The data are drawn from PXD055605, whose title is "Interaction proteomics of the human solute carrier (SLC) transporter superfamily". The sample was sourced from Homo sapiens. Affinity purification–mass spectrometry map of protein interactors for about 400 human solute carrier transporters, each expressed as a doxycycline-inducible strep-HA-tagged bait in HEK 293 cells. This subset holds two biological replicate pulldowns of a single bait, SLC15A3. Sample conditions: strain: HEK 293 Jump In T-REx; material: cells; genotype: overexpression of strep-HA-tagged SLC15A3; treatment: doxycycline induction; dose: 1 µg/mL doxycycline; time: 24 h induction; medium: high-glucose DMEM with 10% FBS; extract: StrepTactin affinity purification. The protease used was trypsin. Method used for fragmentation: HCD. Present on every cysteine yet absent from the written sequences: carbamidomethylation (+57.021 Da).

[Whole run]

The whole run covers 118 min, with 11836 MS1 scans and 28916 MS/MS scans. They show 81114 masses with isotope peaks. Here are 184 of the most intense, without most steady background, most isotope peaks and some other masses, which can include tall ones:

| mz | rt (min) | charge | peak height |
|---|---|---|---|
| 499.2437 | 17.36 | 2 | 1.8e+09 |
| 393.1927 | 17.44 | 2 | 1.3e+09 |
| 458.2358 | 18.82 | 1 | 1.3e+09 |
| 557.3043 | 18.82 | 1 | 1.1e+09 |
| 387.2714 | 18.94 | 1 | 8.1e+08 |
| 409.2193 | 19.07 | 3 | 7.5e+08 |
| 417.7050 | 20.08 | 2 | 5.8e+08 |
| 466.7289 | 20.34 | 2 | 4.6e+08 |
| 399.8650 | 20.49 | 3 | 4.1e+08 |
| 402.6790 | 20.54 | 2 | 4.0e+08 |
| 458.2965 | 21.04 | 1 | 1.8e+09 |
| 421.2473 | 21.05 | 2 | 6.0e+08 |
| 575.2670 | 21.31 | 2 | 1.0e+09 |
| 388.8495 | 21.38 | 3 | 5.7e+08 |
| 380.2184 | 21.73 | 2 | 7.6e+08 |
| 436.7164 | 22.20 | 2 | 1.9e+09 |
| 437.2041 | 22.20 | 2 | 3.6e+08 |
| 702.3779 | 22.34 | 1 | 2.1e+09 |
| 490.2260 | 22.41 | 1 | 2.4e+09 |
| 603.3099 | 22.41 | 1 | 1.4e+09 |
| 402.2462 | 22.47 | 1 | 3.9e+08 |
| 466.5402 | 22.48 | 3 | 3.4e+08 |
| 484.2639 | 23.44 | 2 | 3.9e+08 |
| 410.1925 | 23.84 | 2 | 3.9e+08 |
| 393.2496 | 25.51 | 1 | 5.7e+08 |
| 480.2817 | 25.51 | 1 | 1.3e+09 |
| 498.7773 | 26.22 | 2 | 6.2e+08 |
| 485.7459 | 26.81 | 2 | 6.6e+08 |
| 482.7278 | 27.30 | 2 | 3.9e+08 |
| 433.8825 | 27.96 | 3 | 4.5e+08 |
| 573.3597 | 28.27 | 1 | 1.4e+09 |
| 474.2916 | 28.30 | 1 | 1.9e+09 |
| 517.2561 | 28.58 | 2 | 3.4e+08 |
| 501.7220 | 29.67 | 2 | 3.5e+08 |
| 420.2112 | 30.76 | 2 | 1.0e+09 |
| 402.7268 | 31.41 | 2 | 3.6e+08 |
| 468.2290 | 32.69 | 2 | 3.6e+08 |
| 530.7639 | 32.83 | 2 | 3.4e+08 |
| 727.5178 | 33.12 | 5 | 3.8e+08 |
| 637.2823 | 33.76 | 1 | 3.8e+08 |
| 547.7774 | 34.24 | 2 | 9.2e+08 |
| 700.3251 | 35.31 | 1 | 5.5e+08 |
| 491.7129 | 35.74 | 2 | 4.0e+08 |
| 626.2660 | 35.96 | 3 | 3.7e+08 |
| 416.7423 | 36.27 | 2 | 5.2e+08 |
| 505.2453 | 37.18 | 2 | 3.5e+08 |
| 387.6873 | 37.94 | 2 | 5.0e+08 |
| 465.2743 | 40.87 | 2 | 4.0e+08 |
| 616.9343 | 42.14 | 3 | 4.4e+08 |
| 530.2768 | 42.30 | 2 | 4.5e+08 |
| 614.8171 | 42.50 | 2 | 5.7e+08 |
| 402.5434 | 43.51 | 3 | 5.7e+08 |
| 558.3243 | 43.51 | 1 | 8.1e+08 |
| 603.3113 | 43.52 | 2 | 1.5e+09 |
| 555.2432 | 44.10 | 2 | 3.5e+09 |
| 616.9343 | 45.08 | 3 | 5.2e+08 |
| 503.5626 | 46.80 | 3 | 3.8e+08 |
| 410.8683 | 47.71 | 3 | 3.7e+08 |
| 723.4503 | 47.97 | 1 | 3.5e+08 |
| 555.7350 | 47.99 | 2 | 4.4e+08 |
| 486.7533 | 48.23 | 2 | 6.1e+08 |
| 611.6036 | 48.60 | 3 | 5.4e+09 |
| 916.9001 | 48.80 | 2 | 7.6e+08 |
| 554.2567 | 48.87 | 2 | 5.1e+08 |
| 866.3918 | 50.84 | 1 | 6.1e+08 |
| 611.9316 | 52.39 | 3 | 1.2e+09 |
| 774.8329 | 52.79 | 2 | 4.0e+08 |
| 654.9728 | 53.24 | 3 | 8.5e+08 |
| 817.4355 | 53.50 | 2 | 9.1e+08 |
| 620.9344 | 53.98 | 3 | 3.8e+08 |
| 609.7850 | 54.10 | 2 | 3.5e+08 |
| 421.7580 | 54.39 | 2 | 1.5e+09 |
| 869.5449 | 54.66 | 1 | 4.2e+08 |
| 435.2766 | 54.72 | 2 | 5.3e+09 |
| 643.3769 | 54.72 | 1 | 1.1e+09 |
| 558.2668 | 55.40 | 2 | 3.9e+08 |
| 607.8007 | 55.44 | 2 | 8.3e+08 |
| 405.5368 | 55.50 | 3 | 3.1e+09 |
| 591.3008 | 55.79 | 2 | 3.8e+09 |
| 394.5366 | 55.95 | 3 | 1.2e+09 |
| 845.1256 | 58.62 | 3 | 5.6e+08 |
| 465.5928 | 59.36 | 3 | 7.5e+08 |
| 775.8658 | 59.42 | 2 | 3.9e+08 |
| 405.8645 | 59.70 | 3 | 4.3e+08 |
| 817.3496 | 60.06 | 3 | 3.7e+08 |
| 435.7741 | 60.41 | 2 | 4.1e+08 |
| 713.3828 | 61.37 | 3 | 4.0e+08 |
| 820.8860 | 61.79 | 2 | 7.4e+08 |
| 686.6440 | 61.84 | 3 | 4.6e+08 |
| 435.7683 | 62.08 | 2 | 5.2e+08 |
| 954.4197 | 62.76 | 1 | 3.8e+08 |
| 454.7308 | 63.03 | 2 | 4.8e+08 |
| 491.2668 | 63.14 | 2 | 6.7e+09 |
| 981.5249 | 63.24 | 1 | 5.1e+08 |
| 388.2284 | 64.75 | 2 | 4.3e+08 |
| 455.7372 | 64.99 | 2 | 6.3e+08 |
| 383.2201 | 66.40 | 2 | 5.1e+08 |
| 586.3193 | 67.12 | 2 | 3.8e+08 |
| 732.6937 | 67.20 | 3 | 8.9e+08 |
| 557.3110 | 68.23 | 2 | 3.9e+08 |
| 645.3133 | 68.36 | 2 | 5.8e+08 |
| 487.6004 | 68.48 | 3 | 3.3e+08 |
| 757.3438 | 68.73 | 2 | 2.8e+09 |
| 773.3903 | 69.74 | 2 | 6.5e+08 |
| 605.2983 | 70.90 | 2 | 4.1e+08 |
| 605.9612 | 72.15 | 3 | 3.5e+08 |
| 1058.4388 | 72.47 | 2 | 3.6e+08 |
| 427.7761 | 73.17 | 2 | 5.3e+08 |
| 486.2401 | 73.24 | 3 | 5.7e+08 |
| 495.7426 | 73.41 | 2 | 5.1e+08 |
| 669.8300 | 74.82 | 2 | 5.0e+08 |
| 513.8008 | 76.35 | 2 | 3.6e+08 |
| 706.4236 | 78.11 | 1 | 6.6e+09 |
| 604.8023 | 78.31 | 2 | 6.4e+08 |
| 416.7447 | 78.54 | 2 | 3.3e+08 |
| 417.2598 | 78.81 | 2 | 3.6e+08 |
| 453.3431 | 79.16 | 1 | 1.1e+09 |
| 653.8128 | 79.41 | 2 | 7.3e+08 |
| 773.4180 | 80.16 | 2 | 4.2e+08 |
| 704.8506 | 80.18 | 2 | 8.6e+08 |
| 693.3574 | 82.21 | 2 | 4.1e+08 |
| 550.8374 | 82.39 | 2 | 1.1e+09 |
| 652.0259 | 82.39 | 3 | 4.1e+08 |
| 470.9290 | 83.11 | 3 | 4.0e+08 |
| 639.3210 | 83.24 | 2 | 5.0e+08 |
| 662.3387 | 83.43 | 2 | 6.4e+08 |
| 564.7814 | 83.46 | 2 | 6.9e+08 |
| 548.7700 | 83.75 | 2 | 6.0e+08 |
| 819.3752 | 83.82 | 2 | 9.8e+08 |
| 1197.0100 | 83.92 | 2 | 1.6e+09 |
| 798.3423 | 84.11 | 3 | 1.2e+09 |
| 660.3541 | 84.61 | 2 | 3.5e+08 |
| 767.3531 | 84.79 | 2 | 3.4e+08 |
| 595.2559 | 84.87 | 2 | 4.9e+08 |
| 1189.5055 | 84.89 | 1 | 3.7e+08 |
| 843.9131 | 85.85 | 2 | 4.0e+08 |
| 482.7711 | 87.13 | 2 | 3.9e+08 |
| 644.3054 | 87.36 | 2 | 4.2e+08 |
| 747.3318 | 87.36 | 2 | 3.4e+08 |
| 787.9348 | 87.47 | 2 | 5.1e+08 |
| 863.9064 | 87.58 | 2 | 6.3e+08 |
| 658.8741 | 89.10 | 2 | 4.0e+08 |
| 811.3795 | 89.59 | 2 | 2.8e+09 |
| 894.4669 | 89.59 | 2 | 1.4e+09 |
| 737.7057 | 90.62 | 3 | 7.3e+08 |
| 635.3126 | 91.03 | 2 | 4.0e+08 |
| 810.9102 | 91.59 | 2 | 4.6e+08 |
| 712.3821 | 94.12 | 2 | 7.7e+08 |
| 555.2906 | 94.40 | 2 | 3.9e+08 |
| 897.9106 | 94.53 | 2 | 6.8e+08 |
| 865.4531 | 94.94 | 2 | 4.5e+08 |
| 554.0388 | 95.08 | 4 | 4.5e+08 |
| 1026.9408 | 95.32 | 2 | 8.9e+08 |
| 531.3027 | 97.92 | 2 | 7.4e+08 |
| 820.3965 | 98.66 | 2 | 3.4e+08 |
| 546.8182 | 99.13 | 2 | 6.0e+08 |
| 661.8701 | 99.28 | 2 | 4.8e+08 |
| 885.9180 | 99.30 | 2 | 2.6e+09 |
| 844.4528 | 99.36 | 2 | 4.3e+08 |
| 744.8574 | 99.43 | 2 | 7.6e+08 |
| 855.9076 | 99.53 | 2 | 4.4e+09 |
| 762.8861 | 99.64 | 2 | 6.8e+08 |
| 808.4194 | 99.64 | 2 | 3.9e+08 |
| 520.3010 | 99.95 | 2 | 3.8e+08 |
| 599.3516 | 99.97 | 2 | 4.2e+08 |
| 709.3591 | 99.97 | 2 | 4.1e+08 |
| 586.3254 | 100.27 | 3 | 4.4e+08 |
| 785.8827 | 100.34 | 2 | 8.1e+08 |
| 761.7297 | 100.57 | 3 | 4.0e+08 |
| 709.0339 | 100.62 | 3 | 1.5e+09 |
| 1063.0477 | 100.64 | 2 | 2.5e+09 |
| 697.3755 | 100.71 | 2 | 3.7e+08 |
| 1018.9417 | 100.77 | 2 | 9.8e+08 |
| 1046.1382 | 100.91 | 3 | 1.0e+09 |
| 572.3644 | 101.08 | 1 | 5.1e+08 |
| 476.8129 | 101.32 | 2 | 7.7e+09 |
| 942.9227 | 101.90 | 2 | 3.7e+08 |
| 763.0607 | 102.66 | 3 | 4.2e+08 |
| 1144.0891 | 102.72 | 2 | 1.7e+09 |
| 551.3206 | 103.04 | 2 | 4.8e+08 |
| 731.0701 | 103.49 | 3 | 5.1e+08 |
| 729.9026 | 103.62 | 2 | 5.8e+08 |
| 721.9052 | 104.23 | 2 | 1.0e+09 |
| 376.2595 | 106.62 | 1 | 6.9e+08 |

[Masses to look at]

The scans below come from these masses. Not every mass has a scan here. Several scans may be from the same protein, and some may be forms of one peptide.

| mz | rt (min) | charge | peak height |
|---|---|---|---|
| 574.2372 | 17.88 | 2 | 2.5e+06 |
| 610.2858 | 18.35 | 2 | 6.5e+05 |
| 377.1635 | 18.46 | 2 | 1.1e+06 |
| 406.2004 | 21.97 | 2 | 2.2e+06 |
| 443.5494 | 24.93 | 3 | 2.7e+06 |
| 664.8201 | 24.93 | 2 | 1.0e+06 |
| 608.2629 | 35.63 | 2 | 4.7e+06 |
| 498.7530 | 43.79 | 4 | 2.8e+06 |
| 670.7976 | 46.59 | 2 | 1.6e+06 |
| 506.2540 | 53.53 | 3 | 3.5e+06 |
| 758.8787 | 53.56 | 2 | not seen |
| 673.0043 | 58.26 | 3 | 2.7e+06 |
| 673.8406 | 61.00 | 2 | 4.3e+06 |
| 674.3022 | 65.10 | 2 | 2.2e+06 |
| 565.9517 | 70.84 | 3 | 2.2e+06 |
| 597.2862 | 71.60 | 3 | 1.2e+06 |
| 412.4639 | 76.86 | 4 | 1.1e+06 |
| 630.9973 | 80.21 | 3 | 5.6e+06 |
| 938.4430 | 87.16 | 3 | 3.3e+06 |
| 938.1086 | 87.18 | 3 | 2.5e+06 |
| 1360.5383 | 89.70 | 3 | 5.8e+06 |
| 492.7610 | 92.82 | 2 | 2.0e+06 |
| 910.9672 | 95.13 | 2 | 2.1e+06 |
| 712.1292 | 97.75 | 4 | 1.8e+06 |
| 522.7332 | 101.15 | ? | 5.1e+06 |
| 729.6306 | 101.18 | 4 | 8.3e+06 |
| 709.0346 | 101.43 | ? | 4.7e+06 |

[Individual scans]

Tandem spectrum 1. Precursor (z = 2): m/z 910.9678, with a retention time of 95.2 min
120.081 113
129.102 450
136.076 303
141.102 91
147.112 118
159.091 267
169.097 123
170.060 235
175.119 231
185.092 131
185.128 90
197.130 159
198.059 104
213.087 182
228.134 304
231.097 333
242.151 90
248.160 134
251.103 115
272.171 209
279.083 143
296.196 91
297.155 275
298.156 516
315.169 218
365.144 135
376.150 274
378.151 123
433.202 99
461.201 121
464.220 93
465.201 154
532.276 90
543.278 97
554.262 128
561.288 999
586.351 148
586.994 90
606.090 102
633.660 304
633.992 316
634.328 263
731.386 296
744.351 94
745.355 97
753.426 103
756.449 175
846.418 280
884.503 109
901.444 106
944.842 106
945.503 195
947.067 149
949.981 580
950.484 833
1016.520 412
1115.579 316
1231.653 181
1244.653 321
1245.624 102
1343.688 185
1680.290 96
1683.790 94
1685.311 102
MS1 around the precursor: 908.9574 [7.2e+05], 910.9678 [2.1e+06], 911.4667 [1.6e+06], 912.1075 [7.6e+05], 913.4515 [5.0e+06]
Possible peptides: {"INSYVEVAVDGLPSETK": "99%"}
From: NEDD4-like E3 ubiquitin-protein ligase WWP2 (WWP2, O00308)
Ion assignments:
y1-H2O 129.102
Imm-Y 136.076
y1 147.112
b2 228.134
y2 248.160
b3-H2O 297.155
b3 315.169
int. NSY 365.144
b4-NH3 461.201
y5-H2O 543.278
y5 561.288
y7 731.386
y8 846.418
y9 945.503
y10 1016.520
y11 1115.579
y12 1244.653
y13 1343.688

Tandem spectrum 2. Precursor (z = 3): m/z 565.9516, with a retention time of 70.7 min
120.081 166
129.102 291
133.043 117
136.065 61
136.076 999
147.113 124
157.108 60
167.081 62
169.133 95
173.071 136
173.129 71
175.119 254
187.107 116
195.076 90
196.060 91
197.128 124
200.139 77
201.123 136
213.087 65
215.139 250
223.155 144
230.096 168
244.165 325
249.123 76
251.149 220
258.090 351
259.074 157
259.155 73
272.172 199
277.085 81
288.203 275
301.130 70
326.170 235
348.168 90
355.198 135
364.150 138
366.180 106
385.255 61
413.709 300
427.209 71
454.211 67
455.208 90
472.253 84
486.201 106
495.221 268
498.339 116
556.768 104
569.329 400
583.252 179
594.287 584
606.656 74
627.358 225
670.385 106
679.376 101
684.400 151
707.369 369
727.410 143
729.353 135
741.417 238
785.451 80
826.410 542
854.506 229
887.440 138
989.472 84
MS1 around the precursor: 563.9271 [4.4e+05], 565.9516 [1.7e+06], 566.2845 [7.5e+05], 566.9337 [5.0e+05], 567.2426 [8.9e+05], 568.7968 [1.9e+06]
Possible peptides: {"HIDEVIYPCPVEPK": "99%"}
From: Fatty acyl-CoA reductase 2 (FAR2, Q96K12)
Ion assignments:
y1-H2O 129.102
Imm-C(cam) 133.043
Imm-Y 136.076
y1 147.113
int. PV-CO 169.133
y3++ 187.107
int. PV 197.128
a2 223.155
int. PC-CO 230.096
y2 244.165
b2 251.149
int. PC 258.090
int. PVE 326.170
b3-H2O 348.168
y3-H2O 355.198
b3 366.180
y7++ 413.709
int. PCPV 454.211
int. CPVE 486.201
b4 495.221
y5 569.329
int. PCPVE 583.252
b5 594.287
a6 679.376
b6 707.369
y6 729.353
y7 826.410
y8 989.472

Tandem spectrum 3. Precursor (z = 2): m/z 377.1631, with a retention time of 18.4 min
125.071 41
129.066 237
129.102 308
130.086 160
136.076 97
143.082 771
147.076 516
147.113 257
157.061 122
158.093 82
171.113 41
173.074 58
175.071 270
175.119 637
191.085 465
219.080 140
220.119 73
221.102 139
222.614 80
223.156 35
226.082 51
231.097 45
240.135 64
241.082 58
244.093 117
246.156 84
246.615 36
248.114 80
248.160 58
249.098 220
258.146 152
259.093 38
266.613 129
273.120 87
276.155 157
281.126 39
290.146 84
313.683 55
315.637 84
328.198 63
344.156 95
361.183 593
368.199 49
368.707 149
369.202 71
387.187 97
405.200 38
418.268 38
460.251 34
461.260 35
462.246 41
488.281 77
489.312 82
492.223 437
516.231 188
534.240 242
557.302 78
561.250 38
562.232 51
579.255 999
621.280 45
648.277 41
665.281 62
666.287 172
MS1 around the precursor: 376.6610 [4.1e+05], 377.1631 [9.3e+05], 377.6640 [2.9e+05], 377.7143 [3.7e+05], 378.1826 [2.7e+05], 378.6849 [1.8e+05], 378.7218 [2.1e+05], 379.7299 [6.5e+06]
Possible peptides: {"SSSMADR": "99%"}
From: BAG family molecular chaperone regulator 2 (BAG2, O95816)
Ion assignments:
a2 147.076
b2-H2O 157.061
y1-NH3 158.093
b2 175.071
y1 175.119
int. SM-CO 191.085
int. SM 219.080
b3-H2O 244.093
y4++ 246.615
y2-NH3 273.120
y5-H2O++ 281.126
y2 290.146
y3-NH3 344.156
y3 361.183
y4 492.223
y5-H2O 561.250
y5-NH3 562.232
y5 579.255
y6-H2O 648.277
y6 666.287

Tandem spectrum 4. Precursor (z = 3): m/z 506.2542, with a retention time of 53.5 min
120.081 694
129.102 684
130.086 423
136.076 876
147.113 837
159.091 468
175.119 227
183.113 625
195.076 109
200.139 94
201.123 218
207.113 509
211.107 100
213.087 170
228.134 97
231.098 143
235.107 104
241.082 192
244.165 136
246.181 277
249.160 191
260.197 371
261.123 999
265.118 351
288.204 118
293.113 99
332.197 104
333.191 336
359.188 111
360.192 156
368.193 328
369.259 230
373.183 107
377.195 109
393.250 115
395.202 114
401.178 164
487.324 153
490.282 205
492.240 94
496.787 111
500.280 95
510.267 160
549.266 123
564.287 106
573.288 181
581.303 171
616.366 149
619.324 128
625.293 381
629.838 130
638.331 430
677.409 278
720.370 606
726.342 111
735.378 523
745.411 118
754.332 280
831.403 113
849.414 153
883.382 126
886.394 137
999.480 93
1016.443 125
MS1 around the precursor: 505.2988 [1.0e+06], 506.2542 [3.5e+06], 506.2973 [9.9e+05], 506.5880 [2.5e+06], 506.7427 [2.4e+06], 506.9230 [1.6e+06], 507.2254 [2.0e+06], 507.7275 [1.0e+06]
Possible peptides: {"EEIRDEEENIIK": "99%"}
From: DnaJ homolog subfamily C member 25 (DNAJC25, Q9H1X3)
Ion assignments:
y1-H2O 129.102
y1-NH3 130.086
y1 147.113
a2 231.098
b2-H2O 241.082
y4++ 244.165
y2 260.197
int. RDE 401.178
y4 487.324
b4-H2O 510.267
y9-H2O++ 564.287
y9++ 573.288
y5 616.366
b5-H2O 625.293
y10++ 629.838
y6 745.411
b6-H2O 754.332
b7-H2O 883.382

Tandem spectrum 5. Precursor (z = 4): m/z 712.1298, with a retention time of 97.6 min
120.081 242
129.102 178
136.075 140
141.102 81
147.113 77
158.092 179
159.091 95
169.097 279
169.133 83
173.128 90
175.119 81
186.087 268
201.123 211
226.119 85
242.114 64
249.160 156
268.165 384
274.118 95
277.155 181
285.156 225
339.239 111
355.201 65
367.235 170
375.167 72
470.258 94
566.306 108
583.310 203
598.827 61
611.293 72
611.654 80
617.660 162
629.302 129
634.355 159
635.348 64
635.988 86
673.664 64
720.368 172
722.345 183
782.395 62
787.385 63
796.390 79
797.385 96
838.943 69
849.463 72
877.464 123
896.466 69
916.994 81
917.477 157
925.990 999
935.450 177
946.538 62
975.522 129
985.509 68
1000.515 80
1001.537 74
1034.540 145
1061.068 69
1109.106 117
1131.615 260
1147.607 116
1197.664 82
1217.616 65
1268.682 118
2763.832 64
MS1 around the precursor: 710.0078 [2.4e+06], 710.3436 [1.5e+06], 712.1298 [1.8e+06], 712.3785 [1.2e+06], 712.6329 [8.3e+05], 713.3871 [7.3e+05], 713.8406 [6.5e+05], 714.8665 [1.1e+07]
Possible peptides: {"NAVSWAPAVVPGSLIDHPSGQKPNYIK": "90%"}
From: Protein SEC13 homolog (SEC13, P55735)
Ion assignments:
y1-H2O 129.102
Imm-Y 136.075
int. AP-CO 141.102
y1 147.113
a2 158.092
Imm-W 159.091
int. AP 169.097
int. SL-CO 173.128
b2 186.087
int. SL 201.123
int. PGS 242.114
int. YI-CO 249.160
int. PAV 268.165
int. SW 274.118
int. YI 277.155
b3 285.156
int. PAVV 367.235
int. PNY 375.167
y10++ 566.306
int. PGSLID 583.310
b6-H2O 611.293
y17+++ 617.660
b6 629.302
y5 634.355
b8 797.385
y16++ 877.464
b9 896.466
y17-H2O++ 916.994
y17-NH3++ 917.477
y17++ 925.990
y18++ 975.522
y21++ 1109.106
y10 1131.615
y11 1268.682

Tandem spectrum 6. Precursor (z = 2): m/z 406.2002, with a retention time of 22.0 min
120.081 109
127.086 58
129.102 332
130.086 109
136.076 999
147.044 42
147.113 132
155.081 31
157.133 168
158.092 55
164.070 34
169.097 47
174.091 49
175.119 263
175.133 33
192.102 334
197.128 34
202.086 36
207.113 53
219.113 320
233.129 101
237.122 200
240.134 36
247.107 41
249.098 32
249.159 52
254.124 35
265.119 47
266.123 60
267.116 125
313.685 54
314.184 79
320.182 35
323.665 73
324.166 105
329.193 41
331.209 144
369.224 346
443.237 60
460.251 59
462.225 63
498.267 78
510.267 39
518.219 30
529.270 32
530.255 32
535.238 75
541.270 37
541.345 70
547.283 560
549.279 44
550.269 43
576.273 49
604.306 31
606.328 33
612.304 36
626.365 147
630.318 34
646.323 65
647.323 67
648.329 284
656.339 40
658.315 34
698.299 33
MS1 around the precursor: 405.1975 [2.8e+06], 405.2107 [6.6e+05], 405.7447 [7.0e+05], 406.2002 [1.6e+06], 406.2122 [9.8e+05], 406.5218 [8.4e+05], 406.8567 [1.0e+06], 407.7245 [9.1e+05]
Possible peptides: {"YTSEGVR": "99%"}
From: NEDD4-like E3 ubiquitin-protein ligase WWP2 (WWP2, O00308)
Ion assignments:
Imm-Y 136.076
y1-NH3 158.092
y1 175.119
a2 237.122
b2-H2O 247.107
b2 265.119
y3-NH3 314.184
y3 331.209
y4 460.251
y5-H2O 529.270
y5-NH3 530.255
y5 547.283
y6-H2O 630.318
y6 648.329

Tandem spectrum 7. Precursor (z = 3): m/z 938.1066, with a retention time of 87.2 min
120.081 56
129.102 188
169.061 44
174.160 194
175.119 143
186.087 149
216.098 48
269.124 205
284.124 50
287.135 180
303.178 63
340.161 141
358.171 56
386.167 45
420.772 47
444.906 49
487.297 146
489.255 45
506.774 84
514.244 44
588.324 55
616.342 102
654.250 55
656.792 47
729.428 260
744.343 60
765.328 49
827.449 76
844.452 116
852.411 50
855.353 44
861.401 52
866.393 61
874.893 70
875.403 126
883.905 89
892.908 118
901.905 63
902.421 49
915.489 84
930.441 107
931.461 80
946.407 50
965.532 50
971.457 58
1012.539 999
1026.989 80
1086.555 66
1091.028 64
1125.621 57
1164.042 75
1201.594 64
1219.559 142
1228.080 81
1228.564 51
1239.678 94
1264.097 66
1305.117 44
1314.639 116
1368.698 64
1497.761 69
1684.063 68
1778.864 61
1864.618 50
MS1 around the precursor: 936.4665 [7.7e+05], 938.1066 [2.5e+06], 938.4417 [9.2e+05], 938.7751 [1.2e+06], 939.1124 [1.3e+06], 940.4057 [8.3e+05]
Possible peptides: {"ANTAQEQQYGSHEENLPADLEALQR": "99%"}
From: Gap junction gamma-1 protein (GJC1, P36383)
Ion assignments:
b2-NH3 169.061
y1 175.119
b2 186.087
int. NT 216.098
b3-H2O 269.124
int. PAD 284.124
b3 287.135
y2 303.178
b4-H2O 340.161
b4 358.171
int. QEQ 386.167
y4 487.297
y9++ 506.774
y5 616.342
y6 729.428
y7 844.452
y15-H2O++ 852.411
y8 915.489
y17++ 971.457
y9 1012.539
y18-NH3++ 1026.989
y19-NH3++ 1091.028
y10 1125.621
y20++ 1164.042
y21-NH3++ 1219.559
y21++ 1228.080
y11 1239.678
y23-H2O++ 1305.117
y12 1368.698
y13 1497.761
y16 1778.864

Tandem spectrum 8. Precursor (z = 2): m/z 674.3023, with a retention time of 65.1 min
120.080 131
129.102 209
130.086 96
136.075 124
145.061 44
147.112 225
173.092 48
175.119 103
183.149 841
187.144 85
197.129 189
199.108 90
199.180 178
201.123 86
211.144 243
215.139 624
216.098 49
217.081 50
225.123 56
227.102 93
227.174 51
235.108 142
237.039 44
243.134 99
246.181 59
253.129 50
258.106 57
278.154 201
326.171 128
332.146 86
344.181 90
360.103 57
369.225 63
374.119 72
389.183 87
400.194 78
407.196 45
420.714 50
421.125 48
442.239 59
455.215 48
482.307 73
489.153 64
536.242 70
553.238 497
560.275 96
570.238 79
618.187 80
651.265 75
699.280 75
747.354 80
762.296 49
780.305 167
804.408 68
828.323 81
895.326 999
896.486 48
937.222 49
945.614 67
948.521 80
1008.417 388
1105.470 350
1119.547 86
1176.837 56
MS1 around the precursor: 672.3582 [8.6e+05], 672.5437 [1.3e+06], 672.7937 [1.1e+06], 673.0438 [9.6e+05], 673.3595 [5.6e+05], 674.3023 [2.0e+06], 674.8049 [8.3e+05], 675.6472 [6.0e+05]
Possible peptides: {"ELPIDEDEEMK": "99%"}
From: Dermatan-sulfate epimerase (DSE, Q9UL01)
Ion assignments:
y1-H2O 129.102
y1-NH3 130.086
y1 147.112
int. LP-CO 183.149
int. LP 211.144
a2 215.139
b2-H2O 225.123
b2 243.134
y2 278.154
int. PID 326.171
int. DED 360.103
int. EDE 374.119
y3-H2O 389.183
y3 407.196
int. PIDE 455.215
y4 536.242
y9++ 553.238
int. PIDED 570.238
y5 651.265
int. PIDEDE 699.280
y6-H2O 762.296
y6 780.305
y7 895.326
y8 1008.417
y9 1105.470

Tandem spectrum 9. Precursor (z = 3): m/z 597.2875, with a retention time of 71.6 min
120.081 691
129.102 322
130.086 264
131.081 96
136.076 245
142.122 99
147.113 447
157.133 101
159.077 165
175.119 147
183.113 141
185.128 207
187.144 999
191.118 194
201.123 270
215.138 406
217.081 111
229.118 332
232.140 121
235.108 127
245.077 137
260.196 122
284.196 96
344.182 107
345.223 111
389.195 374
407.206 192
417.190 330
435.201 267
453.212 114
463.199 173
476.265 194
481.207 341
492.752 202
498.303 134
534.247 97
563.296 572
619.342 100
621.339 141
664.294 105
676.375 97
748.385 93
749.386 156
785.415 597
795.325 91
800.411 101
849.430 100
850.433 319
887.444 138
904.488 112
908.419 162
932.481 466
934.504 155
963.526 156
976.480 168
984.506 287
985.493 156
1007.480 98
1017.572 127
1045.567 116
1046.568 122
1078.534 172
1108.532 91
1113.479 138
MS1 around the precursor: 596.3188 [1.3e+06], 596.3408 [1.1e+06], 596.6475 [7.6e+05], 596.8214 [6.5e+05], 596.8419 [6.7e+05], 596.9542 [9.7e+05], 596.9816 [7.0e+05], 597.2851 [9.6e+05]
Possible peptides: {"ITAEHETTDDLSMLGR selected as M+1": "99%"}
From: Potassium voltage-gated channel subfamily KQT member 5 (KCNQ5, Q9NR82)
Ion assignments:
y1 175.119
a2 187.144
b2 215.138
y2 232.140
y3 345.223
y4 476.265
y5 563.296
y6 676.375
y9 1007.480
y10 1108.532

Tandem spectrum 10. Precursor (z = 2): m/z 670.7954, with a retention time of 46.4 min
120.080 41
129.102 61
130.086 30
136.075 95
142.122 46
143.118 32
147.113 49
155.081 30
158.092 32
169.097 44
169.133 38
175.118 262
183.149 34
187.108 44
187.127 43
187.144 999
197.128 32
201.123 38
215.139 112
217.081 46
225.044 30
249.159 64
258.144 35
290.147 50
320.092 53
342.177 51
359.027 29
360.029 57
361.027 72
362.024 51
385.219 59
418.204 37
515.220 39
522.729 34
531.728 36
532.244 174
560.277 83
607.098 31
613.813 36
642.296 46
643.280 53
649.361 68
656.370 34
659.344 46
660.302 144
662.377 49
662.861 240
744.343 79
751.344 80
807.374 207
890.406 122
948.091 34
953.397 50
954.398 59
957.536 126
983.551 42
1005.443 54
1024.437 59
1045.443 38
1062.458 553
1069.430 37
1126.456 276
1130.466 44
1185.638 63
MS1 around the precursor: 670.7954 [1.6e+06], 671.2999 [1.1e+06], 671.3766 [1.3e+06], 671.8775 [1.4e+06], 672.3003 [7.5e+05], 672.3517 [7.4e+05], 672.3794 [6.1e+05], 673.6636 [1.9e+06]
Possible peptides: {"TIGDM[Oxidation]FQNQDR": "99%"}
From: Peptidyl-prolyl cis-trans isomerase FKBP10 (FKBP10, Q96AY3)
Ion assignments:
Imm-F 120.080
y1-NH3 158.092
y1 175.118
a2 187.144
b2-H2O 197.128
b2 215.139
y2 290.147
int. GDM[Oxidation] 320.092
y3 418.204
y4-NH3 515.220
y4 532.244
y5-H2O 642.296
y5-NH3 643.280
y5 660.302
y6 807.374
y7-CH4SO 890.406
y7 954.398
y8-CH4SO 1005.443
y9-CH4SO 1062.458
y8 1069.430
y9 1126.456
Likely also present: RVEPTVTISPSR, 2+, precursor 671.38. Ions: b3 385.219, y9 957.536, b9 983.551, y11 1185.638

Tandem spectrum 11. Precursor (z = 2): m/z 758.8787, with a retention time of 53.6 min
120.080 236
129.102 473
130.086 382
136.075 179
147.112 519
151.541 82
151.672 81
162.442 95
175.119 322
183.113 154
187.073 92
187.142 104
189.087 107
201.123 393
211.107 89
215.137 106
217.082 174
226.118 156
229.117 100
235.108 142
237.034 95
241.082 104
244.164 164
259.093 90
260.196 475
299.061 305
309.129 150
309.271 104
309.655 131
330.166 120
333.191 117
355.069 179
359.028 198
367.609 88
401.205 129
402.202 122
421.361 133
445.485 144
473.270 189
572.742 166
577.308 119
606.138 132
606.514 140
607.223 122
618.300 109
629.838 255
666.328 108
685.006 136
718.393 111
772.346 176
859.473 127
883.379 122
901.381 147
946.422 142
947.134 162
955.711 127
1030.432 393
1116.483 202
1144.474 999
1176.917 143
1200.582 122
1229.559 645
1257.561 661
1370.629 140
Same neutral mass as scan 4, at another charge and at about the same time. Shared peaks include scan 4's y1, y2 and y10++.
Possible peptides: {"EEIRDEEENIIK": "99%"}
From: DnaJ homolog subfamily C member 25 (DNAJC25, Q9H1X3)
Ion assignments:
y1-H2O 129.102
y1-NH3 130.086
y1 147.112
b2-H2O 241.082
b2 259.093
y2 260.196
b9++ 572.742
y10++ 629.838
b6 772.346
b7-H2O 883.379
b7 901.381
b8 1030.432
a9 1116.483
b9 1144.474
a10 1229.559
b10 1257.561
b11 1370.629

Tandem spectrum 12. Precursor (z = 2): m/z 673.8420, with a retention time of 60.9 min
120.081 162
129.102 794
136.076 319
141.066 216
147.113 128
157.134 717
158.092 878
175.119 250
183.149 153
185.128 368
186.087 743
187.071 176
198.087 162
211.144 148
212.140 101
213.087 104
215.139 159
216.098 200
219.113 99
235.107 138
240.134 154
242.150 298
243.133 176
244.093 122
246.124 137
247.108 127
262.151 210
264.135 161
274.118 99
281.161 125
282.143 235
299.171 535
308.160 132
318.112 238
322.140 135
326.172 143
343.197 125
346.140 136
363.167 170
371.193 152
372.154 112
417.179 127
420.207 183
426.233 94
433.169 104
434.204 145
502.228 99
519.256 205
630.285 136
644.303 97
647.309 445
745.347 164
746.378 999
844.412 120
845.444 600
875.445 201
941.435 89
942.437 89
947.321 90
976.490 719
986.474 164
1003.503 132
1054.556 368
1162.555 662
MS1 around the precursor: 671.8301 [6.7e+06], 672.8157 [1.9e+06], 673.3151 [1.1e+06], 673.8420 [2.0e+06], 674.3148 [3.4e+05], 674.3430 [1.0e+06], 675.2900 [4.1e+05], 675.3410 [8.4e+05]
Possible peptides: {"ALGEMVVQQESR": "99%"}
From: Fatty acyl-CoA reductase 2 (FAR2, Q96K12)
Ion assignments:
a2 157.134
y1-NH3 158.092
y1 175.119
b2 185.128
int. GE 187.071
b3 242.150
y2 262.151
int. GEM 318.112
a4 343.197
b4 371.193
int. GEMV 417.179
b5 502.228
y4 519.256
y5-NH3 630.285
y5 647.309
y6 746.378
y7 845.444
y8 976.490
y10 1162.555

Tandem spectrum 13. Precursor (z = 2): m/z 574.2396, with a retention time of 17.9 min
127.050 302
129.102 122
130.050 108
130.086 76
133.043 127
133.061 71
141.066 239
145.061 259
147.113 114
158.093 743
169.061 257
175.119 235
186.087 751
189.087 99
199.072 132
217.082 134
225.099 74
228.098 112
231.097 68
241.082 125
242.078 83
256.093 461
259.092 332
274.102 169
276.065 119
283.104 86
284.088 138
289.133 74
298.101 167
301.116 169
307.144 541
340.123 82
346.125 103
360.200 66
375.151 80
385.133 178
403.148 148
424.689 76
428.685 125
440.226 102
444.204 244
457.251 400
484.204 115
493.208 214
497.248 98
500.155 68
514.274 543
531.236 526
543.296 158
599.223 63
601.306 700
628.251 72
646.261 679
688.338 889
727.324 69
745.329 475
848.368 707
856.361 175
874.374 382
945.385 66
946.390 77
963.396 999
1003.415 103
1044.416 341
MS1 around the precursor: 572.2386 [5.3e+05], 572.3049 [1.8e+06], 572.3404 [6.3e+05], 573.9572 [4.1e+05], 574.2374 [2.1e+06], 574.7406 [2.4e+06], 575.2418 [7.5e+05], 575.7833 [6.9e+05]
Possible peptides: {"GSEEVDSHCK": "99%"}
From: Ribosomal biogenesis protein LAS1L (LAS1L, Q9Y4W2)
Ion assignments:
b2-H2O 127.050
y1-H2O 129.102
y1-NH3 130.086
Imm-C(cam) 133.043
b2 145.061
y1 147.113
b3-H2O 256.093
b3 274.102
y2-H2O 289.133
y2 307.144
int. DSH 340.123
int. SEE 346.125
a4 375.151
b4-H2O 385.133
b4 403.148
y7-H2O++ 428.685
y3 444.204
b5-H2O 484.204
y8-H2O++ 493.208
int. DSHC 500.155
y4 531.236
y5-H2O 628.251
y5 646.261
y6-H2O 727.324
y6 745.329
y7-H2O 856.361
y7 874.374
y8 1003.415

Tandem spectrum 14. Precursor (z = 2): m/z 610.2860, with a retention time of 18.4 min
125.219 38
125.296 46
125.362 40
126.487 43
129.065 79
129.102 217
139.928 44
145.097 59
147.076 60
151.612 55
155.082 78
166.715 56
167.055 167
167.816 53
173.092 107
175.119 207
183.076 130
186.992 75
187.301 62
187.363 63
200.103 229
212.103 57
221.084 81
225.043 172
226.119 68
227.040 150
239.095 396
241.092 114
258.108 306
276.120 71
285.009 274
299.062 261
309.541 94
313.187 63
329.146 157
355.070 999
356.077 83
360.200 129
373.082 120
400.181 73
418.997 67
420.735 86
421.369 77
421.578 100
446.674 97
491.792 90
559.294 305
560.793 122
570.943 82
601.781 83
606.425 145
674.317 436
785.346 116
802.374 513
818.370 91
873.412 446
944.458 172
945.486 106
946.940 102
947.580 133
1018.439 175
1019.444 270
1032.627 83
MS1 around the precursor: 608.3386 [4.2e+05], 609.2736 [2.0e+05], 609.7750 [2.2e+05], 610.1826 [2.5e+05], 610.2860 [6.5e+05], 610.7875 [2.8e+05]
Possible peptides: {"SSTAAQDAQGQR": "99%"}
From: Integral membrane protein GPR180 (GPR180, Q86V85)
Ion assignments:
a2 147.076
y1 175.119
b3-H2O 258.108
b3 276.120
b4-H2O 329.146
y3 360.200
b5-H2O 400.181
y5 559.294
prec-NH3++ 601.781
y6 674.317
y7-NH3 785.346
y7 802.374
y8 873.412
y9 944.458

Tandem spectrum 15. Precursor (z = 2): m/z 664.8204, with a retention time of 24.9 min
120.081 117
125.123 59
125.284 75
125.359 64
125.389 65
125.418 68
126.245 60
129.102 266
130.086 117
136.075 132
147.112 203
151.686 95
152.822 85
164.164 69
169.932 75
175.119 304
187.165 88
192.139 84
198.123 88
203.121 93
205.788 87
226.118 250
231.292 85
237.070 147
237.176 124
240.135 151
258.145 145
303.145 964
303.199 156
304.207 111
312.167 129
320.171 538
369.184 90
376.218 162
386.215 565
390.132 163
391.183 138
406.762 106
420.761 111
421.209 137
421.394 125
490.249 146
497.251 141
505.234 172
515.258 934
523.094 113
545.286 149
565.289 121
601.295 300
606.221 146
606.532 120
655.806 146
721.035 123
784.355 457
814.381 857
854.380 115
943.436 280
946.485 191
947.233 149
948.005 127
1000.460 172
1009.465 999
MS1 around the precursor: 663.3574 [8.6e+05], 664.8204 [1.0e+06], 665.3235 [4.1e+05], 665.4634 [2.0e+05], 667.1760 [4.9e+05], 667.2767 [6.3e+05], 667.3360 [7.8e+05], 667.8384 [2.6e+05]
Possible peptides: {"YRPQPGDEGPGR": "99%"}
From: DnaJ homolog subfamily C member 25 (DNAJC25, Q9H1X3)
Ion assignments:
Imm-Y 136.075
y1 175.119
int. PQ-CO 198.123
int. PQ 226.118
b2-NH3 303.145
y3-NH3 312.167
b2 320.171
y4-NH3 369.184
y4 386.215
y5-H2O 497.251
y10++ 505.234
y5 515.258
b4 545.286
prec-H2O++ 655.806
y8 784.355
b7 814.381
b8 943.436
b9 1000.460
y10 1009.465

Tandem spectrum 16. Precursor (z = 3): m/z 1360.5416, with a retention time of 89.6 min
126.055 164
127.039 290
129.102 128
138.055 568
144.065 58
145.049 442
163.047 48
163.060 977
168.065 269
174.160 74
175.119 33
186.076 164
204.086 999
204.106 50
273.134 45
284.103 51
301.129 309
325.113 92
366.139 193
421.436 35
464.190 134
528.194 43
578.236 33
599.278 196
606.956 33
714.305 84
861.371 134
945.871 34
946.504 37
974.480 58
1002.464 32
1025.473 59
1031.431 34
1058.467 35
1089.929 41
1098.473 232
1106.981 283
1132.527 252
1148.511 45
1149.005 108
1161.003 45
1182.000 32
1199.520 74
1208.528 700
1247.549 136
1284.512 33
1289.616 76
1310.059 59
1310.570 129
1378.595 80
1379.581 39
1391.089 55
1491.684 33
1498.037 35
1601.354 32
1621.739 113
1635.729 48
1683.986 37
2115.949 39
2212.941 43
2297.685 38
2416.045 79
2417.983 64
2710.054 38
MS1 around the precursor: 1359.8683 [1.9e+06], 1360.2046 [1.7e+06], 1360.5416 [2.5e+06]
Possible peptides: {"YHYN[Glycan:HexNAc2Hex9]GSLMDGTLFDSSYSR selected as M+2": "90%"}
From: Peptidyl-prolyl cis-trans isomerase FKBP10 (FKBP10, Q96AY3)
Ion assignments:
oxonium HexNAc fragment 138.055
oxonium HexNAc fragment 144.065
oxonium HexNAc-2H2O 168.065
y1 175.119
oxonium HexNAc-H2O 186.076
oxonium HexNAc 204.086
y3-H2O++ 204.106
a2 273.134
b2 301.129
oxonium HexHexNAc 366.139
b3 464.190
oxonium Hex2HexNAc 528.194
b4 578.236
y5 599.278
y6 714.305
y7 861.371
Y0++ 1106.981
y10 1132.527
Y1++ 1208.528
y11 1247.549
Y2++ 1310.059
Y2++ isotope 1310.570
y12 1378.595
Y3++ 1391.089
y13 1491.684
y15 1635.729
Y0 2212.941
Y1 2416.045

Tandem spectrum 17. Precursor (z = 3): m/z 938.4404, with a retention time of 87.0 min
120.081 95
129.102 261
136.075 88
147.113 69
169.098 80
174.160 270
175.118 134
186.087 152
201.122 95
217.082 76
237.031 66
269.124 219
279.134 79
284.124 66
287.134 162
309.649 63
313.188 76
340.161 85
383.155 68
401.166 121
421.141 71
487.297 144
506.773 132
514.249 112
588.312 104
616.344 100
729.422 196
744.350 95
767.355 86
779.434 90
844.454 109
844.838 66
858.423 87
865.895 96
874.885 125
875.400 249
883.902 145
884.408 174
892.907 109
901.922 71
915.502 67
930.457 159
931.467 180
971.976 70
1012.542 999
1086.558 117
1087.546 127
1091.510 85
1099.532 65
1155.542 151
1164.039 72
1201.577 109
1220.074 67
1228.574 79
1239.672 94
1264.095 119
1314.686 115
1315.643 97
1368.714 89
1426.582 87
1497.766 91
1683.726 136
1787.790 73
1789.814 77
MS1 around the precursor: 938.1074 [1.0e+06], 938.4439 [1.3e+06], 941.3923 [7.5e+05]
Compared with scan 7, this peptide measures about 1.00 Da heavier. Recurring here: that scan's y7, y8, y9, y9++, y11, y12, y13 and y20++. Shifted by that mass, divided by the ion's charge: scan 7's y21++ to 1228.574.
Possible peptides: {"ANTAQ[Deamidated]EQQYGSHEENLPADLEALQR": "85%", "ANTAQEQQYGSHEENLPADLEALQR selected as M+1": "5%"}
Either deamidation, or the instrument picked a heavier isotope.
From: Gap junction gamma-1 protein (GJC1, P36383)
Ion assignments under the best match:
Imm-Y 136.075
int. PA 169.098
y1 175.118
b2 186.087
b3-H2O 269.124
int. PAD 284.124
b3 287.134
int. ALQ 313.188
b4-H2O 340.161
y4 487.297
y9++ 506.773
y5 616.344
y6 729.422
y7 844.454
b15++ 844.838
y8 915.502
y9 1012.542
y19++ 1099.532
y20-NH3++ 1155.542
y20++ 1164.039
y21-NH3++ 1220.074
y21++ 1228.574
y11 1239.672
y22++ 1264.095
y12 1368.714
y13 1497.766

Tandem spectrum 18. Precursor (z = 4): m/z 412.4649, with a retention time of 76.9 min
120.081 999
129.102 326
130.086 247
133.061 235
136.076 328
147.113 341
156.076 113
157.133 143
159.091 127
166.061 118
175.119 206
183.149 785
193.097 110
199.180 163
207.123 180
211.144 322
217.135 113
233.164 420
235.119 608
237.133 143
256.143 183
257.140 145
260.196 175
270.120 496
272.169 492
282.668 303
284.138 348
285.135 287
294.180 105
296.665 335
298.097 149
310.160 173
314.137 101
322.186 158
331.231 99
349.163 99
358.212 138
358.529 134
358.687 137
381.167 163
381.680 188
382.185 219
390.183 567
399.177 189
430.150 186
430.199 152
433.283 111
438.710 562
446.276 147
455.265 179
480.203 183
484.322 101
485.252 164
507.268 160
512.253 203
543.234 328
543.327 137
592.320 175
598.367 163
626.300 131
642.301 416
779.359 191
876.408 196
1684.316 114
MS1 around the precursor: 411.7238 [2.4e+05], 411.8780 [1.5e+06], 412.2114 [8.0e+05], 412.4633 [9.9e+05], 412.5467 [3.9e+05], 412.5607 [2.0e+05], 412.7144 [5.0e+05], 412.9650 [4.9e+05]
Possible peptides: {"HFNINHFGHPWLK": "99%"}
From: Dermatan-sulfate epimerase (DSE, Q9UL01)
Ion assignments:
Imm-F 120.081
y1-H2O 129.102
y1-NH3 130.086
y1 147.113
Imm-W 159.091
a2 257.140
y2 260.196
y4++ 272.169
b2 285.135
b3-H2O 381.167
b6++ 382.185
b3 399.177
y3 446.276
b4 512.253
y4 543.327
b5 626.300

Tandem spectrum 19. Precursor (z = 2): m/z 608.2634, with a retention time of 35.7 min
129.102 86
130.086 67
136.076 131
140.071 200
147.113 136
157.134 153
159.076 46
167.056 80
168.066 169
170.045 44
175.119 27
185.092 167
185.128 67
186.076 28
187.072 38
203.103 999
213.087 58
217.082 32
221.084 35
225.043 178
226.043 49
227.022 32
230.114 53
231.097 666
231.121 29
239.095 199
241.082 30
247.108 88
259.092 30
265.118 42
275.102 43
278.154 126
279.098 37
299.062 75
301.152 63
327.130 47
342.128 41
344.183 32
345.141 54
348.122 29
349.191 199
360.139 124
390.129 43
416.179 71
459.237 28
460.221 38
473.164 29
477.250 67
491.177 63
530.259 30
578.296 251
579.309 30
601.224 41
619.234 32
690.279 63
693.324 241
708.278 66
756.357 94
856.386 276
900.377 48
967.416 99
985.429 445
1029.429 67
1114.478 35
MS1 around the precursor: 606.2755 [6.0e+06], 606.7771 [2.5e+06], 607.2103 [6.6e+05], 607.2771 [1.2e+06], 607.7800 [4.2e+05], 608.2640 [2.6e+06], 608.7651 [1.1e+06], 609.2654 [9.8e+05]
Possible peptides: {"TEEYDTQAMK": "99%"}
From: Lipid scramblase CLPTM1L (CLPTM1L, Q96KA5)
Ion assignments:
y1-H2O 129.102
y1-NH3 130.086
Imm-Y 136.076
y1 147.113
a2 203.103
b2-H2O 213.087
int. DT 217.082
int. TQ 230.114
b2 231.097
int. EE-H2O 241.082
int. EE 259.092
y2 278.154
int. YD 279.098
int. TQA 301.152
int. DTQ-H2O 327.130
b3-H2O 342.128
int. DTQ 345.141
y3 349.191
b3 360.139
int. DTQA 416.179
y4-H2O 459.237
y4-NH3 460.221
y4 477.250
y5 578.296
y6 693.324
y7 856.386
y8-H2O 967.416
y8 985.429
y9 1114.478

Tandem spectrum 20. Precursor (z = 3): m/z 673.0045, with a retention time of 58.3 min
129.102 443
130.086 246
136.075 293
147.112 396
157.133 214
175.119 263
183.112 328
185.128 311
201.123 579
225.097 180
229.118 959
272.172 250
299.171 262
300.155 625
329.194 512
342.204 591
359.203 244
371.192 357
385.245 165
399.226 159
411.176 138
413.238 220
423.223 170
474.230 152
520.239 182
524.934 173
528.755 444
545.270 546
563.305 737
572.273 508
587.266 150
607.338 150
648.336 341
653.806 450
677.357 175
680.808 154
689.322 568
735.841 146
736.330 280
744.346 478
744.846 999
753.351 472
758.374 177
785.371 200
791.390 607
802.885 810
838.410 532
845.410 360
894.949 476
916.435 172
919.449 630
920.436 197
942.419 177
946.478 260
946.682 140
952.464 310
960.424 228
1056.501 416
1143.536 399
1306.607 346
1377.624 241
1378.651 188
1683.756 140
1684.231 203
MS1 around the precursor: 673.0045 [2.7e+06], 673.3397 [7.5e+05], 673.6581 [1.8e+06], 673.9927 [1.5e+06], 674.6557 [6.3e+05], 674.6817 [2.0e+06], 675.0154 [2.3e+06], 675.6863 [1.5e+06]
Possible peptides: {"LDLAVQAYSHQNNPHGPR": "99%"}
From: Gap junction gamma-1 protein (GJC1, P36383)
Ion assignments:
Imm-Y 136.075
int. LA-CO 157.133
y1 175.119
int. LA 185.128
a2 201.123
int. SH 225.097
b2 229.118
y2 272.172
int. AVQ 299.171
int. DLA 300.155
y3 329.194
b3 342.204
a4 385.245
int. DLAV 399.226
b4 413.238
y9-NH3++ 520.239
y9++ 528.755
y5 563.305
y10++ 572.273
y11++ 653.806
y6 677.357
y12-NH3++ 680.808
y12++ 689.322
y13-H2O++ 744.346
y13-NH3++ 744.846
y13++ 753.351
y7 791.390
y14++ 802.885
y15++ 838.410
y16++ 894.949
y8 919.449
y17++ 952.464
y9 1056.501
y10 1143.536
y11 1306.607
y12 1377.624

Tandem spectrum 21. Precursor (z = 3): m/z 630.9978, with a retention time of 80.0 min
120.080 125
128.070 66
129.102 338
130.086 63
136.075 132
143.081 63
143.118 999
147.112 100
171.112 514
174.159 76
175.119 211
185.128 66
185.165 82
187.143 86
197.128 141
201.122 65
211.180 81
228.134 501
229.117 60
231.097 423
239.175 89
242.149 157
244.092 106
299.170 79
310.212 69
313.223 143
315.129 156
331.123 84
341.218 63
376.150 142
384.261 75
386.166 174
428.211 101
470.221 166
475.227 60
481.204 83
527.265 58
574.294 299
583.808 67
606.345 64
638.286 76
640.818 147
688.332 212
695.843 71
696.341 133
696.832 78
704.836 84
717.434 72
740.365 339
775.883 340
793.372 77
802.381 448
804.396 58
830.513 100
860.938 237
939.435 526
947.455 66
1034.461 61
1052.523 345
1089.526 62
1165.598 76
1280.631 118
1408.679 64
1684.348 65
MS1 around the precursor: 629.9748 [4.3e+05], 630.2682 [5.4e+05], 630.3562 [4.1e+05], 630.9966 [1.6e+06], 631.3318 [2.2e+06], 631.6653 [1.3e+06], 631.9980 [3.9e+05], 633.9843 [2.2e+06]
Possible peptides: {"GIGLAAQDILHNNPSSQR": "99%"}
From: Magnesium transporter NIPA1 (NIPA1, Q7RTP0)
Ion assignments:
int. AA 143.081
a2 143.118
b2 171.112
y1 175.119
int. LA 185.128
int. DI-CO 201.122
b3 228.134
int. DI 229.117
int. GLA 242.149
int. QD 244.092
a4 313.223
int. AQD 315.129
b4 341.218
int. AAQD 386.166
int. AQDI 428.211
y8++ 470.221
y5 574.294
y11++ 640.818
y6 688.332
y12-H2O++ 695.843
y12-NH3++ 696.341
y13++ 740.365
y14++ 775.883
y7 802.381
y16++ 860.938
y8 939.435
y9 1052.523
y10 1165.598
y11 1280.631
y12 1408.679

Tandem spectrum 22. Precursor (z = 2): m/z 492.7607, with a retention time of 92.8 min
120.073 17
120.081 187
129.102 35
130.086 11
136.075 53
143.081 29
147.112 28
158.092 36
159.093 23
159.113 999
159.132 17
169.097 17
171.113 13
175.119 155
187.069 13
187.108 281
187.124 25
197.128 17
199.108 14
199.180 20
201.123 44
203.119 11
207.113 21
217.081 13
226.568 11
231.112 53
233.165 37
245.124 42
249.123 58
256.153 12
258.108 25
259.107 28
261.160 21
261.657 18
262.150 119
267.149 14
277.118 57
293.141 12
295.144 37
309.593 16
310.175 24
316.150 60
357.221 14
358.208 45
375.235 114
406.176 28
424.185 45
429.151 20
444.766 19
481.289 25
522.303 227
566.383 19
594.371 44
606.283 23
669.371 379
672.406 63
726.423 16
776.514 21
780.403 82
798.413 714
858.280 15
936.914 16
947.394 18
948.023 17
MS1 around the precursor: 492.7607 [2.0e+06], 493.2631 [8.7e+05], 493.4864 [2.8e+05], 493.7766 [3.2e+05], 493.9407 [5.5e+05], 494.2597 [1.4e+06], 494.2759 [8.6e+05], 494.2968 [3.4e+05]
Possible peptides: {"SVEFFLSR": "99%"}
From: Alpha-2C adrenergic receptor (ADRA2C, P18825)
Ion assignments:
Imm-F 120.081
y1-NH3 158.092
a2 159.113
b2-H2O 169.097
y1 175.119
b2 187.108
int. LS 201.123
int. FL-CO 233.165
y2-NH3 245.124
int. EF-CO 249.123
int. EF-H2O 259.107
int. FL 261.160
y4++ 261.657
y2 262.150
int. FF-CO 267.149
int. EF 277.118
int. FF 295.144
b3 316.150
y3-H2O 357.221
y3-NH3 358.208
y3 375.235
int. EFF-H2O 406.176
int. EFF 424.185
y4 522.303
y5 669.371
y6-H2O 780.403
y6 798.413

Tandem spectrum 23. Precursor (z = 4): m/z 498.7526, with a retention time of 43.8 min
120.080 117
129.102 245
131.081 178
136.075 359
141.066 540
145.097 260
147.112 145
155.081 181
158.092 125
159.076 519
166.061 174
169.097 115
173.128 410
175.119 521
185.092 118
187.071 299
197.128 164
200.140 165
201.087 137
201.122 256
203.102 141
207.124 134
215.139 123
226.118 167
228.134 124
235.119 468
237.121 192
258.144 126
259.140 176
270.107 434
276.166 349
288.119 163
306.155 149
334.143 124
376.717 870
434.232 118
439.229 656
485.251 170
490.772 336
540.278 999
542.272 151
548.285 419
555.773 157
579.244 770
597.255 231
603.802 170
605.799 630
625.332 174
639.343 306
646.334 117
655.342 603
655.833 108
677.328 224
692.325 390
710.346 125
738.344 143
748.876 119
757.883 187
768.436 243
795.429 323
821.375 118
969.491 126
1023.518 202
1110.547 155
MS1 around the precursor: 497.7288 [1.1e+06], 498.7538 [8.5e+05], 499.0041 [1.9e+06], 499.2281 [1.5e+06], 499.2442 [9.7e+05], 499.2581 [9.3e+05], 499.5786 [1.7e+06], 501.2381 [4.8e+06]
Possible peptides: {"ATAPHPAVHSPSAEVTYTR": "99%"}
From: Sorting nexin-19 (SNX19, Q92543)
Ion assignments:
Imm-Y 136.075
a2 145.097
b2-H2O 155.081
y1-NH3 158.092
y1 175.119
b3-H2O 226.118
y2-NH3 259.140
int. SAE-H2O 270.107
y2 276.166
int. SAE 288.119
int. APH 306.155
y3 439.229
b10++ 485.251
y4 540.278
y10++ 555.773
b13-H2O++ 603.802
y5 639.343
b7 646.334
b14++ 677.328
y14-H2O++ 748.876
y14++ 757.883
b10 969.491
y9 1023.518
y10 1110.547

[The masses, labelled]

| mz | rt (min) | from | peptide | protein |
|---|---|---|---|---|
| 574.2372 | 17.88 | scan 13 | GSEEVDSHCK | LAS1L |
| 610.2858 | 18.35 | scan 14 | SSTAAQDAQGQR | GPR180 |
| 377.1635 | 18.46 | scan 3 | SSSMADR | BAG2 |
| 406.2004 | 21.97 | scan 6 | YTSEGVR | WWP2 |
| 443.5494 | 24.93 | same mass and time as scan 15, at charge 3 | YRPQPGDEGPGR | DNAJC25 |
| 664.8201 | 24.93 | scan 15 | YRPQPGDEGPGR | DNAJC25 |
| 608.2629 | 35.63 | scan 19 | TEEYDTQAMK | CLPTM1L |
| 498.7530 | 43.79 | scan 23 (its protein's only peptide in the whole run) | ATAPHPAVHSPSAEVTYTR | SNX19 (rests on one peptide) |
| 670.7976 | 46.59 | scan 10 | TIGDM[Oxidation]FQNQDR | FKBP10 |
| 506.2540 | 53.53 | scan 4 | EEIRDEEENIIK | DNAJC25 |
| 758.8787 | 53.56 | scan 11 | EEIRDEEENIIK | DNAJC25 |
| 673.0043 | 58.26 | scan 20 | LDLAVQAYSHQNNPHGPR | GJC1 |
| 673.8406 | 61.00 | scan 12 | ALGEMVVQQESR | FAR2 |
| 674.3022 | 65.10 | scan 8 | ELPIDEDEEMK | DSE |
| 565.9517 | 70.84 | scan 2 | HIDEVIYPCPVEPK | FAR2 |
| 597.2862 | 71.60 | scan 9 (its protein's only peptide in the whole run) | ITAEHETTDDLSMLGR selected as M+1 | KCNQ5 (rests on one peptide) |
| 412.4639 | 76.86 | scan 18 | HFNINHFGHPWLK | DSE |
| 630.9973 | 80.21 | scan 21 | GIGLAAQDILHNNPSSQR | NIPA1 |
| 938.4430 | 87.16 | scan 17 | ANTAQ[Deamidated]EQQYGSHEENLPADLEALQR | GJC1 |
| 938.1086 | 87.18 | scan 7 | ANTAQEQQYGSHEENLPADLEALQR | GJC1 |
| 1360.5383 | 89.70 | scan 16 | YHYN[Glycan:HexNAc2Hex9]GSLMDGTLFDSSYSR selected as M+2 | FKBP10 |
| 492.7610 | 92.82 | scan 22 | SVEFFLSR | ADRA2C |
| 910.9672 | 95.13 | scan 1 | INSYVEVAVDGLPSETK | WWP2 |
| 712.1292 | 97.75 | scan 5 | NAVSWAPAVVPGSLIDHPSGQKPNYIK | SEC13 |
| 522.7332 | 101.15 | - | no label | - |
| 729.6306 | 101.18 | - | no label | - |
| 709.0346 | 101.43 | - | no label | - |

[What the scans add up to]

- Scans 1 and 6: 2 peptides of NEDD4-like E3 ubiquitin-protein ligase WWP2 (WWP2, O00308). These scans cover residues 38-54 and 454-460 of its 870 residues.
- Scans 2 and 12: 2 peptides of Fatty acyl-CoA reductase 2 (FAR2, Q96K12). These scans cover residues 162-175 and 209-220 of its 515 residues.
- Scans 4, 11 and 15: 2 peptides of DnaJ homolog subfamily C member 25 (DNAJC25, Q9H1X3). These scans cover residues 81-92 and 212-223 of its 360 residues.
- Scans 7, 17 and 20: 2 peptides of Gap junction gamma-1 protein (GJC1, P36383). These scans cover residues 316-340 and 349-366 of its 396 residues.
- Scans 8 and 18: 2 peptides of Dermatan-sulfate epimerase (DSE, Q9UL01). These scans cover residues 279-291 and 847-857 of its 958 residues.
- Scans 10 and 16: 2 peptides of Peptidyl-prolyl cis-trans isomerase FKBP10 (FKBP10, Q96AY3). These scans cover residues 291-309 and 546-556 of its 582 residues.